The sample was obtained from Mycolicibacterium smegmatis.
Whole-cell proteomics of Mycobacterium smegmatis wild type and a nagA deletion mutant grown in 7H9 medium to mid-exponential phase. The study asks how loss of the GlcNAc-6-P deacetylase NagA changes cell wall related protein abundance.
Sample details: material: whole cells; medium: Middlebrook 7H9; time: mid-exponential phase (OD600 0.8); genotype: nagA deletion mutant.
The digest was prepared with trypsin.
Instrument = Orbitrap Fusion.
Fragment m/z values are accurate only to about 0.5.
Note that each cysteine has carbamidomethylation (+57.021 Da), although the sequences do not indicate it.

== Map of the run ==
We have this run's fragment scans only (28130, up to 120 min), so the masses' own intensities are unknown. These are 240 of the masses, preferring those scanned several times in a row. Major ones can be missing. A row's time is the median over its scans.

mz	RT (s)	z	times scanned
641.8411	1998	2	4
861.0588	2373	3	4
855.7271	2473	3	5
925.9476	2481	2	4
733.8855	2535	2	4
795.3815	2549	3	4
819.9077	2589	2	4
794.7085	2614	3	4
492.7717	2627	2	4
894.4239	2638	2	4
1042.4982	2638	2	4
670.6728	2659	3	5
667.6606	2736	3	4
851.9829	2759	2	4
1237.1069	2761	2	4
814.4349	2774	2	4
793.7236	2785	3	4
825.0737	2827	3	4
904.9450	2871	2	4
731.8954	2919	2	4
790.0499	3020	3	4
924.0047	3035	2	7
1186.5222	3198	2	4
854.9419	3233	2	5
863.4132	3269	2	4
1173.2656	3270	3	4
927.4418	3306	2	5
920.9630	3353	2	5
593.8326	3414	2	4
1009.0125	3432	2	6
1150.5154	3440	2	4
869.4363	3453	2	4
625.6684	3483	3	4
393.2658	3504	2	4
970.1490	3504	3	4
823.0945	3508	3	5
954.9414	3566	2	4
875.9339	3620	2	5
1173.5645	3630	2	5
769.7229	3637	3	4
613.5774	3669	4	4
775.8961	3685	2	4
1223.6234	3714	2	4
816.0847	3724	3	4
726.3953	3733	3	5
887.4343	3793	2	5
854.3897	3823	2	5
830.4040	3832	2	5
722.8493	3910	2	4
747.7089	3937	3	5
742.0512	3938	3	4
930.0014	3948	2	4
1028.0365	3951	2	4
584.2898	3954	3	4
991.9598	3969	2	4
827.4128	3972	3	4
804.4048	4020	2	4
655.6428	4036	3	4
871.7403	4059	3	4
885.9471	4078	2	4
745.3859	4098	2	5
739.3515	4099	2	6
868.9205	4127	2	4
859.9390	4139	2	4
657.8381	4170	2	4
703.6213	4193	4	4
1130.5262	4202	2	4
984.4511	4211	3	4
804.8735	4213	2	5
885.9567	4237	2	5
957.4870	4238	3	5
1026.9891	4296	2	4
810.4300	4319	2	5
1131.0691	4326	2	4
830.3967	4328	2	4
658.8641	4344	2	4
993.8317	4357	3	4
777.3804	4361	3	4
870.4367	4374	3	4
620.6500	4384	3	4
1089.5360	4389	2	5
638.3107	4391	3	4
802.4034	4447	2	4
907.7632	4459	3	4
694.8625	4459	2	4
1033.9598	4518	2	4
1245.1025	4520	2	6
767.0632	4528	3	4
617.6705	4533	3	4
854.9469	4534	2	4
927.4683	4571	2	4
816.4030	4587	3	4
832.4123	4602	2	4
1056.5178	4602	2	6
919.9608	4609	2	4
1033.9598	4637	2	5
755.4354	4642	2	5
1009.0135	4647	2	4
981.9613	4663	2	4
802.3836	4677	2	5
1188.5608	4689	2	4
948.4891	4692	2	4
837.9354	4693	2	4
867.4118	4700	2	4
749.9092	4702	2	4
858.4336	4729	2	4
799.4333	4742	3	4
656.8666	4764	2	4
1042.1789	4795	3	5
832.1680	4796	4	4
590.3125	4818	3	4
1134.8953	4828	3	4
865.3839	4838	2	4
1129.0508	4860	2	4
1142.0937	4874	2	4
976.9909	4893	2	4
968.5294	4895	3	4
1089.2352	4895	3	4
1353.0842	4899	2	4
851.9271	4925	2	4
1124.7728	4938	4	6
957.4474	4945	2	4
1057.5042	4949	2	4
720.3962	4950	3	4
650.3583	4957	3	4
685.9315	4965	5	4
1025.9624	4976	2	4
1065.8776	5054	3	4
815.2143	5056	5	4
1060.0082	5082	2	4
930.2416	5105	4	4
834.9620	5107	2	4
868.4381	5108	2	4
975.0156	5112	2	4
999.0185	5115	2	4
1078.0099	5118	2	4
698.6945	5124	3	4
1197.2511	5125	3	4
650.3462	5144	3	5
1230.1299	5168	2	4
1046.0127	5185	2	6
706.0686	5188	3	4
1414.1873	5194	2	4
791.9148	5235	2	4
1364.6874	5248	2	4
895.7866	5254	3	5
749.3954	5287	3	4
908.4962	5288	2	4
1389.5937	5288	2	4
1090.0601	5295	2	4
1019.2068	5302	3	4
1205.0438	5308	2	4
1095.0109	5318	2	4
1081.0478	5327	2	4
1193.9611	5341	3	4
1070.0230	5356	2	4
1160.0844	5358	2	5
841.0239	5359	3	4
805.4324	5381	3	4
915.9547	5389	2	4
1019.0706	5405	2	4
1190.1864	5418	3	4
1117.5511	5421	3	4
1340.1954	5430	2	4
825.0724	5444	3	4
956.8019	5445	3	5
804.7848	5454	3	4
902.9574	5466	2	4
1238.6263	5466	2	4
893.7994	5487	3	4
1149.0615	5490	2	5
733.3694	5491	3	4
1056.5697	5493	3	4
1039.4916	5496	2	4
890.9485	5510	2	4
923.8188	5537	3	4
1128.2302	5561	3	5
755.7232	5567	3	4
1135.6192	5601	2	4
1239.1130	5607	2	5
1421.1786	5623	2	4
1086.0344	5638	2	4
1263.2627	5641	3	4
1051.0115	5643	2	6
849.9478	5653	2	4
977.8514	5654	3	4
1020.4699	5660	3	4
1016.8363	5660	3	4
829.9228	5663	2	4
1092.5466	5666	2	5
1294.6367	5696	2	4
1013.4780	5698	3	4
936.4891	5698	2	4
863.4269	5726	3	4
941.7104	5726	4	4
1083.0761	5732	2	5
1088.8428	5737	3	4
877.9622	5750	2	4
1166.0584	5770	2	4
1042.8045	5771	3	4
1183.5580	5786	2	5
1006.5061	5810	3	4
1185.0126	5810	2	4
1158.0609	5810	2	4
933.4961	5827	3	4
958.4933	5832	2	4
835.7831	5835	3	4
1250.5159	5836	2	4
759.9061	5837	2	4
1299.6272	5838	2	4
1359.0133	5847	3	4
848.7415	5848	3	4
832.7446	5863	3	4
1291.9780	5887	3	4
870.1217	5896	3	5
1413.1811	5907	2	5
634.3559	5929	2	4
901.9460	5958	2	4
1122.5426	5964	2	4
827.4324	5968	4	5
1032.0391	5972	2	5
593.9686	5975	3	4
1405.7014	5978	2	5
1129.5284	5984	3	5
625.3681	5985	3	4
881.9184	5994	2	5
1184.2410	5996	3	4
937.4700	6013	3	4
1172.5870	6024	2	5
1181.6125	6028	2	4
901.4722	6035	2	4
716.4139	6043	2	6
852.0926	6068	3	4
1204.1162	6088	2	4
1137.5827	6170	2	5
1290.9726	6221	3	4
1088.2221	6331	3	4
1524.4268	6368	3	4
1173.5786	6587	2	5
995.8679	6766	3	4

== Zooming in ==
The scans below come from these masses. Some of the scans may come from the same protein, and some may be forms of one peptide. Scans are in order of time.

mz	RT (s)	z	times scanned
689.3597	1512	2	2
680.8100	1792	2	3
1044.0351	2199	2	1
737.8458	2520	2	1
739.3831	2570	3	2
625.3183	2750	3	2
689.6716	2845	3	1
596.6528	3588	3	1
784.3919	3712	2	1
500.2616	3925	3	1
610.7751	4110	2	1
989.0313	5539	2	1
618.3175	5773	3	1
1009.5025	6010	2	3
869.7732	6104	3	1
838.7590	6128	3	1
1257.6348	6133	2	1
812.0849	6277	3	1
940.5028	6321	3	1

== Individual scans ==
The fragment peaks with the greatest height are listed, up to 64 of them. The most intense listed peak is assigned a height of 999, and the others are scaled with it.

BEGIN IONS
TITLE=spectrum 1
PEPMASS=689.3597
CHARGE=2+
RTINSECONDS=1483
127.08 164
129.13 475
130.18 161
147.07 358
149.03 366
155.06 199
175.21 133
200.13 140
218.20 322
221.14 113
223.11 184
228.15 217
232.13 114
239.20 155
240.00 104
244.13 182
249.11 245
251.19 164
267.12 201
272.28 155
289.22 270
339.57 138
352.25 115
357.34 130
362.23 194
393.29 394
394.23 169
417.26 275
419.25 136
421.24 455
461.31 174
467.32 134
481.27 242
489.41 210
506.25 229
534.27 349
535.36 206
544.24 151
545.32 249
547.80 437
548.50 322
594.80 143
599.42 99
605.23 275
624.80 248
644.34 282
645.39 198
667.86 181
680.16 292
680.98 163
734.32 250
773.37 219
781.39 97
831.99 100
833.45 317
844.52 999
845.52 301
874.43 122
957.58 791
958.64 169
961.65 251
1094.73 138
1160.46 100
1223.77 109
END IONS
Fragment ions:
mz,ion
147.07,y1 +K
218.20,y2 +A
289.22,y3 +A
417.26,y4 +Q
545.32,y5 +Q
644.34,y6 +V
773.37,y7 +E
844.52,y8 +A
957.58,y9 +L
1094.73,y10 +H
547.80,y10(2+)
1223.77,y11 +E
155.06,b2 +GP
421.24,b4 +EH
534.27,b5 +L
605.23,b6 +A
734.32,b7 +E
833.45,b8 +V
481.27,b9(2+) +Q
1160.46,b11 +QA
129.13,y1-H2O
200.13,y2-H2O
127.08,a2
393.29,a4
506.25,a5
845.52,y8 13C
958.64,y9 13C
Top candidate: GPEHLAEVQQAAK
P(correct): 0.99

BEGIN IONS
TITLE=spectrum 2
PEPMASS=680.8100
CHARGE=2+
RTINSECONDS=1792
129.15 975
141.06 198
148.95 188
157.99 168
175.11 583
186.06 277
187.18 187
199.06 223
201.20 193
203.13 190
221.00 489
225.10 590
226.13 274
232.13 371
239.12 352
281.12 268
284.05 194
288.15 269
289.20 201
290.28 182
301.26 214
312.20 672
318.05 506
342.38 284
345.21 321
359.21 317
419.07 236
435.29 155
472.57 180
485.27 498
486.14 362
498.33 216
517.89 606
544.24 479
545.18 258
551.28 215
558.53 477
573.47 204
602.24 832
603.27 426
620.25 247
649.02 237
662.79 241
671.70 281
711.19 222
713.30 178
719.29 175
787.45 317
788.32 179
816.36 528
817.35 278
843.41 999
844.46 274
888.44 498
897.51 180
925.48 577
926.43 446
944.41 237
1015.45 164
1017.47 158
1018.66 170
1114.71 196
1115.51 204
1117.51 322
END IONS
Fragment ions:
mz,ion
312.20,y2 +HR
498.33,y4 +AD
843.41,y7 +PTF
944.41,y8 +T
203.13,b2 +SD
318.05,b3 +D
157.99,y1-NH3
175.11,y1 or a2
671.70,prec-H2O(2+)
844.46,y7 13C
Top candidate: SDDVTPTFADHR
P(correct): 0.99

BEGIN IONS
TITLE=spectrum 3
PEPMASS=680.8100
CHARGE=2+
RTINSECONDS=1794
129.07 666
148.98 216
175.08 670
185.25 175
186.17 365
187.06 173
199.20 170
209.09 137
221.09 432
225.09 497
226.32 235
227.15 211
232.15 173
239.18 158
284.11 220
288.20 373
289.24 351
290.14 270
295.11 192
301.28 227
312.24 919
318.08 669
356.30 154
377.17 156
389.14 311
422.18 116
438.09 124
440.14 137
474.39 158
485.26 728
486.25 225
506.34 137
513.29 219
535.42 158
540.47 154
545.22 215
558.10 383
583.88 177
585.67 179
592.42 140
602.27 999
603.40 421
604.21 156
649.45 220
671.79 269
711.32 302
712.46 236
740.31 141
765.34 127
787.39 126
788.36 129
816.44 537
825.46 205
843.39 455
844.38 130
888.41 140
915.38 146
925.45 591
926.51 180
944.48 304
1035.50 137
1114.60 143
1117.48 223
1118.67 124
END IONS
Same precursor as scan 2 and at about the same time. Shared peaks include that scan's b3, y2, y7 and y8.
Fragment ions:
mz,ion
312.24,y2 +HR
843.39,y7
422.18,y7(2+)
944.48,y8 +T
318.08,b3 +SDD
295.11,y2-NH3
389.14,a4
175.08,y1 or a2
671.79,prec-H2O(2+)
844.38,y7 13C
Top candidate: SDDVTPTFADHR
P(correct): 0.90

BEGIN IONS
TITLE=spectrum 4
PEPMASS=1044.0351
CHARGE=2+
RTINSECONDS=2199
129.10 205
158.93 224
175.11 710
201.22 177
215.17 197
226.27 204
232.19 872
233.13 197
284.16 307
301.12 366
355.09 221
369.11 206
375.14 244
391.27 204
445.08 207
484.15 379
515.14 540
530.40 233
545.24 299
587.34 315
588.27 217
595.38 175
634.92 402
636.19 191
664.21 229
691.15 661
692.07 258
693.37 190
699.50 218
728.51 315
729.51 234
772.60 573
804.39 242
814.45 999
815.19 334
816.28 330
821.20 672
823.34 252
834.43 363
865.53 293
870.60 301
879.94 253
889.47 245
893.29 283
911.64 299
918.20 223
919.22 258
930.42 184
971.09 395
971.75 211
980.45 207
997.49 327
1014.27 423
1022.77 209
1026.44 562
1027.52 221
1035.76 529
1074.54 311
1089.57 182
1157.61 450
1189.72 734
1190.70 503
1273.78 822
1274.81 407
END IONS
Fragment ions:
mz,ion
175.11,y1 +R
369.11,y3 +PP
804.39,y7
1273.78,y12
515.14,b5
699.50,b7 +LA
814.45,b8 +D
691.15,b14(2+)
1274.81,y12 13C
Top candidate: GREGDLADGIVVTPSHNPPR
P(correct): 0.90

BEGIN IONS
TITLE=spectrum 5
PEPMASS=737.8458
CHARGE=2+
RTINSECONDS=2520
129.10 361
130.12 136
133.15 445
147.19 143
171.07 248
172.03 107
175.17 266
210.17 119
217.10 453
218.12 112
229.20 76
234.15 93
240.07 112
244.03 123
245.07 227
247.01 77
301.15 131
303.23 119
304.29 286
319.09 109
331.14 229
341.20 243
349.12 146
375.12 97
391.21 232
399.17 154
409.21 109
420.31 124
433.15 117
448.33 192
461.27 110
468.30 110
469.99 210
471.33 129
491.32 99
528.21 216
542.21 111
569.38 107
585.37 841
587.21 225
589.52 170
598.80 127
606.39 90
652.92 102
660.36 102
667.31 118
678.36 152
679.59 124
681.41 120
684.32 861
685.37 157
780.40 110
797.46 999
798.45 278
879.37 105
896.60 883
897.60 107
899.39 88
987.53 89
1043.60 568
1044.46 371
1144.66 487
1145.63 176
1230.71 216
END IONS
Fragment ions:
mz,ion
175.17,y1 +R
304.29,y2 +E
587.21,y5 +PAD
987.53,y9
1044.46,y10 +G
1230.71,y12 +GE
245.07,b2 +MI
899.39,y8-NH3
217.10,a2
Top candidate: MIGEGAESLPADER
P(correct): 0.90

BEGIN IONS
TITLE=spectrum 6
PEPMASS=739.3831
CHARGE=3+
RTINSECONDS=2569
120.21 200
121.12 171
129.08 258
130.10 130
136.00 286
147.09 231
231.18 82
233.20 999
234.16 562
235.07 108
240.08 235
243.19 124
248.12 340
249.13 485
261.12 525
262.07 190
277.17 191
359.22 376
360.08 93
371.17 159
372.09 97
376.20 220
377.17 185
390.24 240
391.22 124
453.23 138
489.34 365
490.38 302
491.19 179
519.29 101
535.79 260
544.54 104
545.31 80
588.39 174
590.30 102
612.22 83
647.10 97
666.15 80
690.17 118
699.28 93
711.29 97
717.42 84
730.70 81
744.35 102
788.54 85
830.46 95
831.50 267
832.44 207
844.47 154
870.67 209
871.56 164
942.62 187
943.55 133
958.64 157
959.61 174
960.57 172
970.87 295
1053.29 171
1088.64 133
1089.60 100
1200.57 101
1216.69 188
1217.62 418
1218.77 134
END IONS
Fragment ions:
mz,ion
147.09,y1 +K
844.47,y8
612.22,y11(2+) +EHL
870.67,y16(2+)
970.87,y18(2+) +AE
277.17,b2 +IY
711.29,b6
129.08,y1-H2O
249.13,a2
120.21,imm. F
136.00,imm. Y
Top candidate: IYAESFKGPEHLAEVQQAAK
P(correct): 0.90

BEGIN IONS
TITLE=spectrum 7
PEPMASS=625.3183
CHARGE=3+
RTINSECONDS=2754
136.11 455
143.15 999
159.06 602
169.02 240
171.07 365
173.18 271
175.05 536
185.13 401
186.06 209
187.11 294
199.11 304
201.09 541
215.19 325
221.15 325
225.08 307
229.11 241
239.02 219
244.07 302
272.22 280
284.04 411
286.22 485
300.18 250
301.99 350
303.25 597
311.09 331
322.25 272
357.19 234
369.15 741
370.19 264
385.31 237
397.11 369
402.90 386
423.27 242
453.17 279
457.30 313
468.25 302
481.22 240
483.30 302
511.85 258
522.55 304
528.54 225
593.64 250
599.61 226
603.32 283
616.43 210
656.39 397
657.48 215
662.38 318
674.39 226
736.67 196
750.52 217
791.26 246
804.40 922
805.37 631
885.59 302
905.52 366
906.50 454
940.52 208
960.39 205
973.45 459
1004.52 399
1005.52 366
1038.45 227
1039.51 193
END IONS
Against scan 4, this peptide measures about 213.12 Da lighter. Shared peaks include scan 4's y1, y3 and y7. Shifted by that mass: scan 4's b5 to 301.99 (b3 here).
Fragment ions:
mz,ion
175.05,y1 +R
272.22,y2 +P
369.15,y3 +P
185.13,y3(2+)
483.30,y4 +N
804.40,y7 +PSH
905.52,y8 +T
453.17,y8(2+)
1004.52,y9 +V
187.11,b2 +EG
301.99,b3 +D
603.32,y5-NH3
169.02,b2-H2O
284.04,b3-H2O
397.11,b4-H2O
159.06,a2
370.19,y3 13C
Top candidate: EGDLADGIVVTPSHNPPR
P(correct): 0.99

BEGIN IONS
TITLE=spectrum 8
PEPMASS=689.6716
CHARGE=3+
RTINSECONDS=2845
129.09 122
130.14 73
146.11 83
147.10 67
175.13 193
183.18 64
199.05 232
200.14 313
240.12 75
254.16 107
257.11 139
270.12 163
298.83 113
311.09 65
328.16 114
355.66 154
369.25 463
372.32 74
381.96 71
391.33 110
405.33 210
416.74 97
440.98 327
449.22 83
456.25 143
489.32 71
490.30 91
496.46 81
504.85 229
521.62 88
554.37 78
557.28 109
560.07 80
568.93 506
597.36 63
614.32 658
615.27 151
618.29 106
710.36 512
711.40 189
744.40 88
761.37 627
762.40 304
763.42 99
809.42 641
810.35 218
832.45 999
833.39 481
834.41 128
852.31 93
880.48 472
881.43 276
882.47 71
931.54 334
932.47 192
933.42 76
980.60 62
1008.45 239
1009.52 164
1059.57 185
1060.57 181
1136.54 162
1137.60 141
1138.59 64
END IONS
Fragment ions:
mz,ion
175.13,y1 +R
456.25,y4 +SGH
557.28,y5 +T
614.32,y6 +G
761.37,y7 +F
832.45,y8 +A
416.74,y8(2+)
931.54,y9 +V
1059.57,y10 +Q
254.16,b2 +RP
710.36,b6
355.66,b6(2+)
809.42,b7 +V
405.33,b7(2+)
880.48,b8 +A
440.98,b8(2+)
1008.45,b9 +Q
504.85,b9(2+)
1136.54,b10 +Q
568.93,b10(2+)
618.29,b11(2+) +V
597.36,y6-NH3
744.40,y7-NH3
449.22,b4-NH3
129.09,a1
369.25,y3 or b3
615.27,y6 13C
711.40,b6 13C
762.40,y7 13C
810.35,b7 13C
833.39,y8 13C
881.43,b8 13C
932.47,y9 13C
1009.52,b9 13C
1137.60,b10 13C
Top candidate: RPDPEDVAQQVAFGTSGHR
P(correct): 0.99

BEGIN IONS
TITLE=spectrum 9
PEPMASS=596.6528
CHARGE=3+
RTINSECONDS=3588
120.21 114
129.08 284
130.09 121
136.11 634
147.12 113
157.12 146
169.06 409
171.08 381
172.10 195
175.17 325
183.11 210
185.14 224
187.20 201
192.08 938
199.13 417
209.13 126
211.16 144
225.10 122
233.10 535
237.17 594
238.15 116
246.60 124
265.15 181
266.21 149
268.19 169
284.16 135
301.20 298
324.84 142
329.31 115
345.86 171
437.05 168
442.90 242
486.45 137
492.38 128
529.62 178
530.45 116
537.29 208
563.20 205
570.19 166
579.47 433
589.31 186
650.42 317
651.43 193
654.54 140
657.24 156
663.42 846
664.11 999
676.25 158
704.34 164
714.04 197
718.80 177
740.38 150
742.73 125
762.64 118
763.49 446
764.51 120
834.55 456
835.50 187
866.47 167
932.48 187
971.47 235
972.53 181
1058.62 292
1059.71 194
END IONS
Fragment ions:
mz,ion
175.17,y1 +R
537.29,y4 +TFN
650.42,y5 +L
763.49,y6 +I
834.55,y7 +A
971.47,y8 +H
486.45,y8(2+)
324.84,y8(3+)
1058.62,y9 +S
579.47,y10(2+) +V
663.42,y12(2+) +PA
442.90,y12(3+)
714.04,y13(2+) +T
762.64,y14(2+) +P
265.15,b2 +YT
157.12,y1-H2O
654.54,y12-H2O(2+)
237.17,a2
120.21,imm. F
136.11,imm. Y
764.51,y6 13C
835.50,y7 13C
972.53,y8 13C
1059.71,y9 13C
Top candidate: YTPTPAVSHAILTFNR
P(correct): 0.99

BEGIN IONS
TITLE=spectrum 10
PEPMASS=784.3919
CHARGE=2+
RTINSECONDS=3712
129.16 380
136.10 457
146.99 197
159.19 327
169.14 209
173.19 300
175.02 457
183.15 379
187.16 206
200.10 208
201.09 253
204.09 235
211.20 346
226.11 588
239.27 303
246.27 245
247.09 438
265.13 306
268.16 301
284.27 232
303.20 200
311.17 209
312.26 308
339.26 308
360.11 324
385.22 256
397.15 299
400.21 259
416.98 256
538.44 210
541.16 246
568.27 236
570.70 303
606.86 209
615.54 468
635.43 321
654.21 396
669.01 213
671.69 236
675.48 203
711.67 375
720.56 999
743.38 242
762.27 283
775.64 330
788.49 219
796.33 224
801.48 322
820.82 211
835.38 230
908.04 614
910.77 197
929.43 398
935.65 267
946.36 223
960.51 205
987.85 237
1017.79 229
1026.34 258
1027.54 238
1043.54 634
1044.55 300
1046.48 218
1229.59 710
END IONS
Fragment ions:
mz,ion
175.02,y1 +R
312.26,y2 +H
654.21,y5 +NDL
801.48,y6 +F
929.43,y7 +Q
1043.54,y8 +N
1229.59,y9 +W
615.54,y9(2+)
720.56,y11(2+) +PI
129.16,b2 +GA
226.11,b3 +P
339.26,b4 +I
311.17,a4
775.64,prec-H2O(2+)
159.19,imm. W
1044.55,y8 13C
Top candidate: GAPIWNQFNDLHR
P(correct): 0.99

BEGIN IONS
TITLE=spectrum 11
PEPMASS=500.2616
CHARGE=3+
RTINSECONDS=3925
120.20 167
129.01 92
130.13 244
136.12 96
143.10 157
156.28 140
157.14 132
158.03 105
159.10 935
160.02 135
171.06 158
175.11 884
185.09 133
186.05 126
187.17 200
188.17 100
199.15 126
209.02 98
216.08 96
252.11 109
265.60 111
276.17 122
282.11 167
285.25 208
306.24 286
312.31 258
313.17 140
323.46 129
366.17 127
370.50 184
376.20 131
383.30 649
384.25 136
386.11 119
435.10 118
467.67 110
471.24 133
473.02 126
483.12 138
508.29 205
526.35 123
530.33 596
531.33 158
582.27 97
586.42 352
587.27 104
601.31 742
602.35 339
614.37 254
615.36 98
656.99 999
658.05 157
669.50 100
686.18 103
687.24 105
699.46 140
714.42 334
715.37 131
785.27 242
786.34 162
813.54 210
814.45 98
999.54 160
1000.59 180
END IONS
Fragment ions:
mz,ion
175.11,y1 +R
312.31,y2 +H
383.30,y3 +A
530.33,y4 +F
601.31,y5 +A
714.42,y6 +L
813.54,y7 +V
999.54,y8 +W
216.08,b2 +NT
366.17,y3-NH3
120.20,imm. F
159.10,imm. W
384.25,y3 13C
531.33,y4 13C
602.35,y5 13C
715.37,y6 13C
814.45,y7 13C
Top candidate: NTFHWVLAFAHR
P(correct): 0.99

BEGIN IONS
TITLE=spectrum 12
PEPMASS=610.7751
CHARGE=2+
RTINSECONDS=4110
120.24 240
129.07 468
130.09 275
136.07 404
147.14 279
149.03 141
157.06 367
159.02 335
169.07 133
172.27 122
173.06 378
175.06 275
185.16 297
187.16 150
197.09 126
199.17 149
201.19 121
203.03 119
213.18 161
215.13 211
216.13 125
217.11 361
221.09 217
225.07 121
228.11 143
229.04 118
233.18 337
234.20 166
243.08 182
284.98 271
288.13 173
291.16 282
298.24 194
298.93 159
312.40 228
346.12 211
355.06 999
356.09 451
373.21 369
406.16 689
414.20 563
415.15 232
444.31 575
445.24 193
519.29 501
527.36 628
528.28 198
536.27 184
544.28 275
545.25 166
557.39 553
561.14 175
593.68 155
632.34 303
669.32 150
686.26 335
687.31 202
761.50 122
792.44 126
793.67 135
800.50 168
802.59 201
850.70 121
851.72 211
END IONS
Fragment ions:
mz,ion
147.14,y1 +K
234.20,y2 +S
291.16,y3 +G
406.16,y4 +D
519.29,y5 +L
173.06,b2 +DG
288.13,b3 +D
129.07,y1-H2O
159.02,imm. W
Top candidate: DGDEWVLDGSK
P(correct): 0.99

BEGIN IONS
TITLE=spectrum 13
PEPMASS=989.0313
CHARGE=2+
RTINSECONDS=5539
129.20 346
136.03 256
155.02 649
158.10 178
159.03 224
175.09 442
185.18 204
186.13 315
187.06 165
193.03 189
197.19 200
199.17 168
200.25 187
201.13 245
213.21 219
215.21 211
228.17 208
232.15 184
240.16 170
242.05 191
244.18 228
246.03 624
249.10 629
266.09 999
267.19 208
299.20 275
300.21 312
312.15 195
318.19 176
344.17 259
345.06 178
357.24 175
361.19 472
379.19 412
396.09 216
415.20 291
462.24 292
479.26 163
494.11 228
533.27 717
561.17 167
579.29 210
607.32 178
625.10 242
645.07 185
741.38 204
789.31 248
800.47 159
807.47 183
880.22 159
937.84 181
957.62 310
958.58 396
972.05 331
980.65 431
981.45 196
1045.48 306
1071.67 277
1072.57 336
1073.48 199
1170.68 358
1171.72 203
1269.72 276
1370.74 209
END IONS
Fragment ions:
mz,ion
175.09,y1 +R
361.19,y2 +W
462.24,y3 +T
533.27,y4 +A
957.62,y8
479.26,y8(2+)
1071.67,y9 +N
1170.68,y10 +V
1269.72,y11 +V
1370.74,y12 +T
266.09,b2 +HQ
379.19,b3 +I
494.11,b4 +D
607.32,b5 +L
807.47,b7 +TV
158.10,y1-NH3
344.17,y2-NH3
249.10,b2-NH3
579.29,a5
159.03,imm. W
1171.72,y10 13C
Top candidate: HQIDLTVVNPLVDATWR
P(correct): 0.99

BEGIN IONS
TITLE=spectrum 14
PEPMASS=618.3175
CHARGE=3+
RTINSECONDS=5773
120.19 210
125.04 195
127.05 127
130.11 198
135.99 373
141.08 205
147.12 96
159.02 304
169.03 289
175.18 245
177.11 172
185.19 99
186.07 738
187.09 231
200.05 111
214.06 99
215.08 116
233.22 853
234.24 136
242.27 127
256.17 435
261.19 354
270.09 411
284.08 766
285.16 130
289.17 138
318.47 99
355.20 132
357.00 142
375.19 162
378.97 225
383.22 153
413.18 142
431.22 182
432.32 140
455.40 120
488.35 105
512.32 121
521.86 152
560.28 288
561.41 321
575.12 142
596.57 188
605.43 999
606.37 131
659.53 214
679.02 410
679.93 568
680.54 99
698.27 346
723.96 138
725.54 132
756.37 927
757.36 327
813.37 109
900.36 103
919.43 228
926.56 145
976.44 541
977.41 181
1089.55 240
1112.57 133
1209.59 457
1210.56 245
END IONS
Fragment ions:
mz,ion
175.18,y1 +R
413.18,y3 +HT
560.28,y4 +F
756.37,y6 +PV
919.43,y7 +Y
976.44,y8 +G
1089.55,y9 +L
679.93,y12(2+) +PGD
261.19,b2 +LF
233.22,a2
120.19,imm. F
135.99,imm. Y
757.36,y6 13C
977.41,y8 13C
Top candidate: LFFSPGDLGYPVFHTR
P(correct): 0.99

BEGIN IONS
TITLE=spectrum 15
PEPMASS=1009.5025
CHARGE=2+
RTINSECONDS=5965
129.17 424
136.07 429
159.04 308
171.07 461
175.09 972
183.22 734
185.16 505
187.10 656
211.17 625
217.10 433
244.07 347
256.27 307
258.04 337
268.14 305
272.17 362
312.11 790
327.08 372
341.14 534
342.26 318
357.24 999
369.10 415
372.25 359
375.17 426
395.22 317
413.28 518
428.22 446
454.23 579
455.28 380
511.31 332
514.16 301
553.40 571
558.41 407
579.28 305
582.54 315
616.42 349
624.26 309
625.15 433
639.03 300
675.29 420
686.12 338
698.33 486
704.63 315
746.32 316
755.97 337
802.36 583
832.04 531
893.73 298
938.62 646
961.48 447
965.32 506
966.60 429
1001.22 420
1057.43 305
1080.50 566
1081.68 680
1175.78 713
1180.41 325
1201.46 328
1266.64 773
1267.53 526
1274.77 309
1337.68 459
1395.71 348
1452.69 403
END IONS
Fragment ions:
mz,ion
175.09,y1 +R
375.17,y3 +AE
616.42,y6 +GAI
802.36,y7 +W
1080.50,y9 +DY
1266.64,y11 +SV
1337.68,y12 +A
171.07,b2 +IG
357.24,b4 +AD
454.23,b5 +P
624.26,b7 +LG
136.07,imm. Y
159.04,imm. W
1267.53,y11 13C
Top candidate: IGADPLGGASVDYWGAIAER
P(correct): 0.99

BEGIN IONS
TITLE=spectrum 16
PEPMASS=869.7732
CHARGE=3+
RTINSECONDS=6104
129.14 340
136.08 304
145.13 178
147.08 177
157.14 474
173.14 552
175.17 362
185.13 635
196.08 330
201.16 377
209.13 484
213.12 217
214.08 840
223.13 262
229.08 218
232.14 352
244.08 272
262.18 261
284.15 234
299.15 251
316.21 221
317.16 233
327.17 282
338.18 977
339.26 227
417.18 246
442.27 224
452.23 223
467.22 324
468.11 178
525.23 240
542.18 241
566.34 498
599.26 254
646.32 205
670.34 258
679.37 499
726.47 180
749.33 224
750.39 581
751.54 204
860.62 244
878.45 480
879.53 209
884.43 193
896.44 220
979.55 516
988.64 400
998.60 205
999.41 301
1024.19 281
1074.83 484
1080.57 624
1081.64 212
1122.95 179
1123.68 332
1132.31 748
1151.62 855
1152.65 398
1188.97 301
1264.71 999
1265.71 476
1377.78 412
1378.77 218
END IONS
Fragment ions:
mz,ion
175.17,y1 +R
338.18,y2 +Y
467.22,y3 +E
566.34,y4 +V
284.15,y4(2+)
679.37,y5 +I
750.39,y6 +A
878.45,y7 +Q
979.55,y8 +T
1080.57,y9 +T
1151.62,y10 +A
1264.71,y11 +L
1377.78,y12 +I
988.64,y17(2+)
1024.19,y18(2+) +A
1074.83,y19(2+) +T
1132.31,y20(2+) +D
1188.97,y21(2+) +L
145.13,b2 +GS
232.14,b3 +S
157.14,y1-H2O
214.08,b3-H2O
327.17,b4-H2O
442.27,b5-H2O
136.08,imm. Y
751.54,y6 13C
879.53,y7 13C
1081.64,y9 13C
1152.65,y10 13C
1265.71,y11 13C
1378.77,y12 13C
Top candidate: GSSLDTAFNEAHILATTQAIVEYR
P(correct): 0.99

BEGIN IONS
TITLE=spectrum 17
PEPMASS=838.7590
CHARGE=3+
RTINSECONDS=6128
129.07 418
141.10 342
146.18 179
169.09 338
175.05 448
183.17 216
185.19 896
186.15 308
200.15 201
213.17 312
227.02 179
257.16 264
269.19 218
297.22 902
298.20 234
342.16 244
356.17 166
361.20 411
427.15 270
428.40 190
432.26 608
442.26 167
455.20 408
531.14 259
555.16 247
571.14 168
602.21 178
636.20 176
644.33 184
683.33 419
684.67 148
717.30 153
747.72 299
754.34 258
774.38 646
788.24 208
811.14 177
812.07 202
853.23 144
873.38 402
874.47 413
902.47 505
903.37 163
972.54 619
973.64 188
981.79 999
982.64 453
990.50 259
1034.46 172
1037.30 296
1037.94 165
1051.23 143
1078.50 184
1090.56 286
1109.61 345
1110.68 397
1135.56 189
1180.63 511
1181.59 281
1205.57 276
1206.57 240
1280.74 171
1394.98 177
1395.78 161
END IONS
Fragment ions:
mz,ion
175.05,y1 +R
602.21,y4 +YYT
774.38,y6 +TA
873.38,y7 +V
972.54,y8 +V
1109.61,y9 +H
1180.63,y10 +A
754.34,y13(2+) +IDV
811.14,y14(2+) +L
981.79,y17(2+) +PED
129.07,b2 +AG
257.16,b3 +Q
990.50,b10-NH3
973.64,y8 13C
1181.59,y10 13C
Top candidate: AGQPAQPEDLIDVAHVVTAYYTR
P(correct): 0.99

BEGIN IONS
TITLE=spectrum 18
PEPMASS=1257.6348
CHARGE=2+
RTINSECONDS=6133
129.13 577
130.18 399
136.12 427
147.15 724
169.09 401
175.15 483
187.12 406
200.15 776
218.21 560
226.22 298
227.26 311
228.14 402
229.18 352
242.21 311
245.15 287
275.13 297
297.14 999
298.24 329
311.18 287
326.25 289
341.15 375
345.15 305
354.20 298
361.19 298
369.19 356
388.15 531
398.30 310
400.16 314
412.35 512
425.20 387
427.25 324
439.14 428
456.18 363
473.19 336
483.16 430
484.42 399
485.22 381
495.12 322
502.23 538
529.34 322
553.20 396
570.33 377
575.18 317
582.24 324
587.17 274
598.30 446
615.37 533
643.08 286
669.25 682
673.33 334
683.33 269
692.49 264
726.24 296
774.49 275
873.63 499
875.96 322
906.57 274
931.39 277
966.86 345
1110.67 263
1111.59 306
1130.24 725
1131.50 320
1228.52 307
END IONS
Same neutral mass as scan 17, at another charge and at about the same time. The peaks in common include scan 17's b2, y1, y6 and y7.
Fragment ions:
mz,ion
175.15,y1 +R
439.14,y3 +YT
673.33,y5 +AY
774.49,y6 +T
873.63,y7 +V
129.13,b2 +AG
354.20,b4 +QP
425.20,b5 +A
553.20,b6 +Q
326.25,a4
136.12,imm. Y
Top candidate: AGQPAQPEDLIDVAHVVTAYYTR
P(correct): 0.90

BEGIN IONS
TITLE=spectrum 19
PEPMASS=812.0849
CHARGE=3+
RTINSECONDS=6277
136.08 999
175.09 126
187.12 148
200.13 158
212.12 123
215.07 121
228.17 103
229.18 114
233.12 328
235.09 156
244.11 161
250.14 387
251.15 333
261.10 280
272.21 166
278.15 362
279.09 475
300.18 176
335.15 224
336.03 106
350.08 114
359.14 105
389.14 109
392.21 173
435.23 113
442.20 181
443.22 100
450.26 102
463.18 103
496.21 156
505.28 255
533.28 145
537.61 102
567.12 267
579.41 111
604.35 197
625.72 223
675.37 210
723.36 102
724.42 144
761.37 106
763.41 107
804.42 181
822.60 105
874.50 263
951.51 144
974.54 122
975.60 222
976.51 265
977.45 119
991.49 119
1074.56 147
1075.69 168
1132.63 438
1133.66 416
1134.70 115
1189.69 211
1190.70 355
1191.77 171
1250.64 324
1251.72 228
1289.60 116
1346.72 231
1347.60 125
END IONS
Fragment ions:
mz,ion
175.09,y1 +R
359.14,y3 +AI
496.21,y4 +H
723.36,y6 +NL
822.60,y7 +V
1132.63,y10 +PNV
567.12,y10(2+)
279.09,b2 +YD
442.20,b3 +Y
278.15,b4(2+) +L
1074.56,b9
1189.69,b10 +D
804.42,y7-H2O
261.10,b2-H2O
136.08,imm. Y
Top candidate: YDYLDAYVADLPNVVNLHAIR
P(correct): 0.99

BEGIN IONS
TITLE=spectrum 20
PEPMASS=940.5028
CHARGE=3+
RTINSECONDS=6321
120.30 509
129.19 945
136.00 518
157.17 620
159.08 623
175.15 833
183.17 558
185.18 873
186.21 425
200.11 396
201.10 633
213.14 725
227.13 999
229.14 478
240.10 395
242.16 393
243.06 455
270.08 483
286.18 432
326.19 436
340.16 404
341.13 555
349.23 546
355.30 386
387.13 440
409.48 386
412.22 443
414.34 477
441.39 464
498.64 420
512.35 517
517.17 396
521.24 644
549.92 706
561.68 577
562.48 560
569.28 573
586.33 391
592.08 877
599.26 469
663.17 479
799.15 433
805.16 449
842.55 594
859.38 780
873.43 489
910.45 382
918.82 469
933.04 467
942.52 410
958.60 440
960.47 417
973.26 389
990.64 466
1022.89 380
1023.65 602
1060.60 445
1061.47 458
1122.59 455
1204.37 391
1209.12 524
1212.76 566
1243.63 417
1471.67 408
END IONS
Fragment ions:
mz,ion
175.15,y1 +R
859.38,y7
960.47,y8 +T
1061.47,y9 +T
1471.67,y13
842.55,y15(2+) +VL
242.16,b2 +LQ
441.39,b4 +QA
910.45,b10
1023.65,b11 +L
157.17,y1-H2O
120.30,imm. F
136.00,imm. Y
Top candidate: LQQAVAGGANLIVLPELATTGYTFESR
P(correct): 0.90

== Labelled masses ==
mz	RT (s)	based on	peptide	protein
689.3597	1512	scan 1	GPEHLAEVQQAAK	pgm
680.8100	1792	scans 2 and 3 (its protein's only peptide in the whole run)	SDDVTPTFADHR	Diaminopimelate decarboxylase (I7GG74) (rests on one peptide)
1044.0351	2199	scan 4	GREGDLADGIVVTPSHNPPR	pgm
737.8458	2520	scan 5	MIGEGAESLPADER	ispE
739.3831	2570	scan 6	IYAESFKGPEHLAEVQQAAK	pgm
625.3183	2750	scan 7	EGDLADGIVVTPSHNPPR	pgm
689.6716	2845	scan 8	RPDPEDVAQQVAFGTSGHR	pgm
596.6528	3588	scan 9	YTPTPAVSHAILTFNR	pgm
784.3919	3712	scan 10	GAPIWNQFNDLHR	Carbon-nitrogen hydrolase family protein (A0QWL8)
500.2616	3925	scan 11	NTFHWVLAFAHR	ispE
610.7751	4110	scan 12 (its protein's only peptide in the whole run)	DGDEWVLDGSK	Acyl-CoA dehydrogenase domain protein (A0QUF6) (rests on one peptide)
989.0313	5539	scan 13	HQIDLTVVNPLVDATWR	pgm
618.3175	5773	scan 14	LFFSPGDLGYPVFHTR	Carbon-nitrogen hydrolase family protein (A0QWL8)
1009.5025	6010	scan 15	IGADPLGGASVDYWGAIAER	pgm
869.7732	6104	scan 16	GSSLDTAFNEAHILATTQAIVEYR	pgm
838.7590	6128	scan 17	AGQPAQPEDLIDVAHVVTAYYTR	pgm
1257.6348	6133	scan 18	AGQPAQPEDLIDVAHVVTAYYTR	pgm
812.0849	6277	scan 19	YDYLDAYVADLPNVVNLHAIR	pgm
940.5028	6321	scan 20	LQQAVAGGANLIVLPELATTGYTFESR	Carbon-nitrogen hydrolase family protein (A0QWL8)

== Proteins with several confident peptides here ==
- Scans 1, 4, 6, 7, 8, 9, 13, 15, 16, 17, 18 and 19: 11 peptides of Phosphoglucomutase, alpha-D-glucose phosphate-specific (pgm, A0QUA6). These scans cover residues 7-72, 117-152, 204-224, 230-266 and 517-536 of its 544 residues.
- Scans 5 and 11: 2 peptides of 4-diphosphocytidyl-2-C-methyl-D-erythritol kinase (ispE, A0R3D7). These scans cover residues 70-83 and 180-191 of its 322 residues.
- Scans 10, 14 and 20: 3 peptides of Carbon-nitrogen hydrolase family protein (MSMEG_2988, A0QWL8). These scans cover residues 39-65, 134-149 and 266-278 of its 299 residues.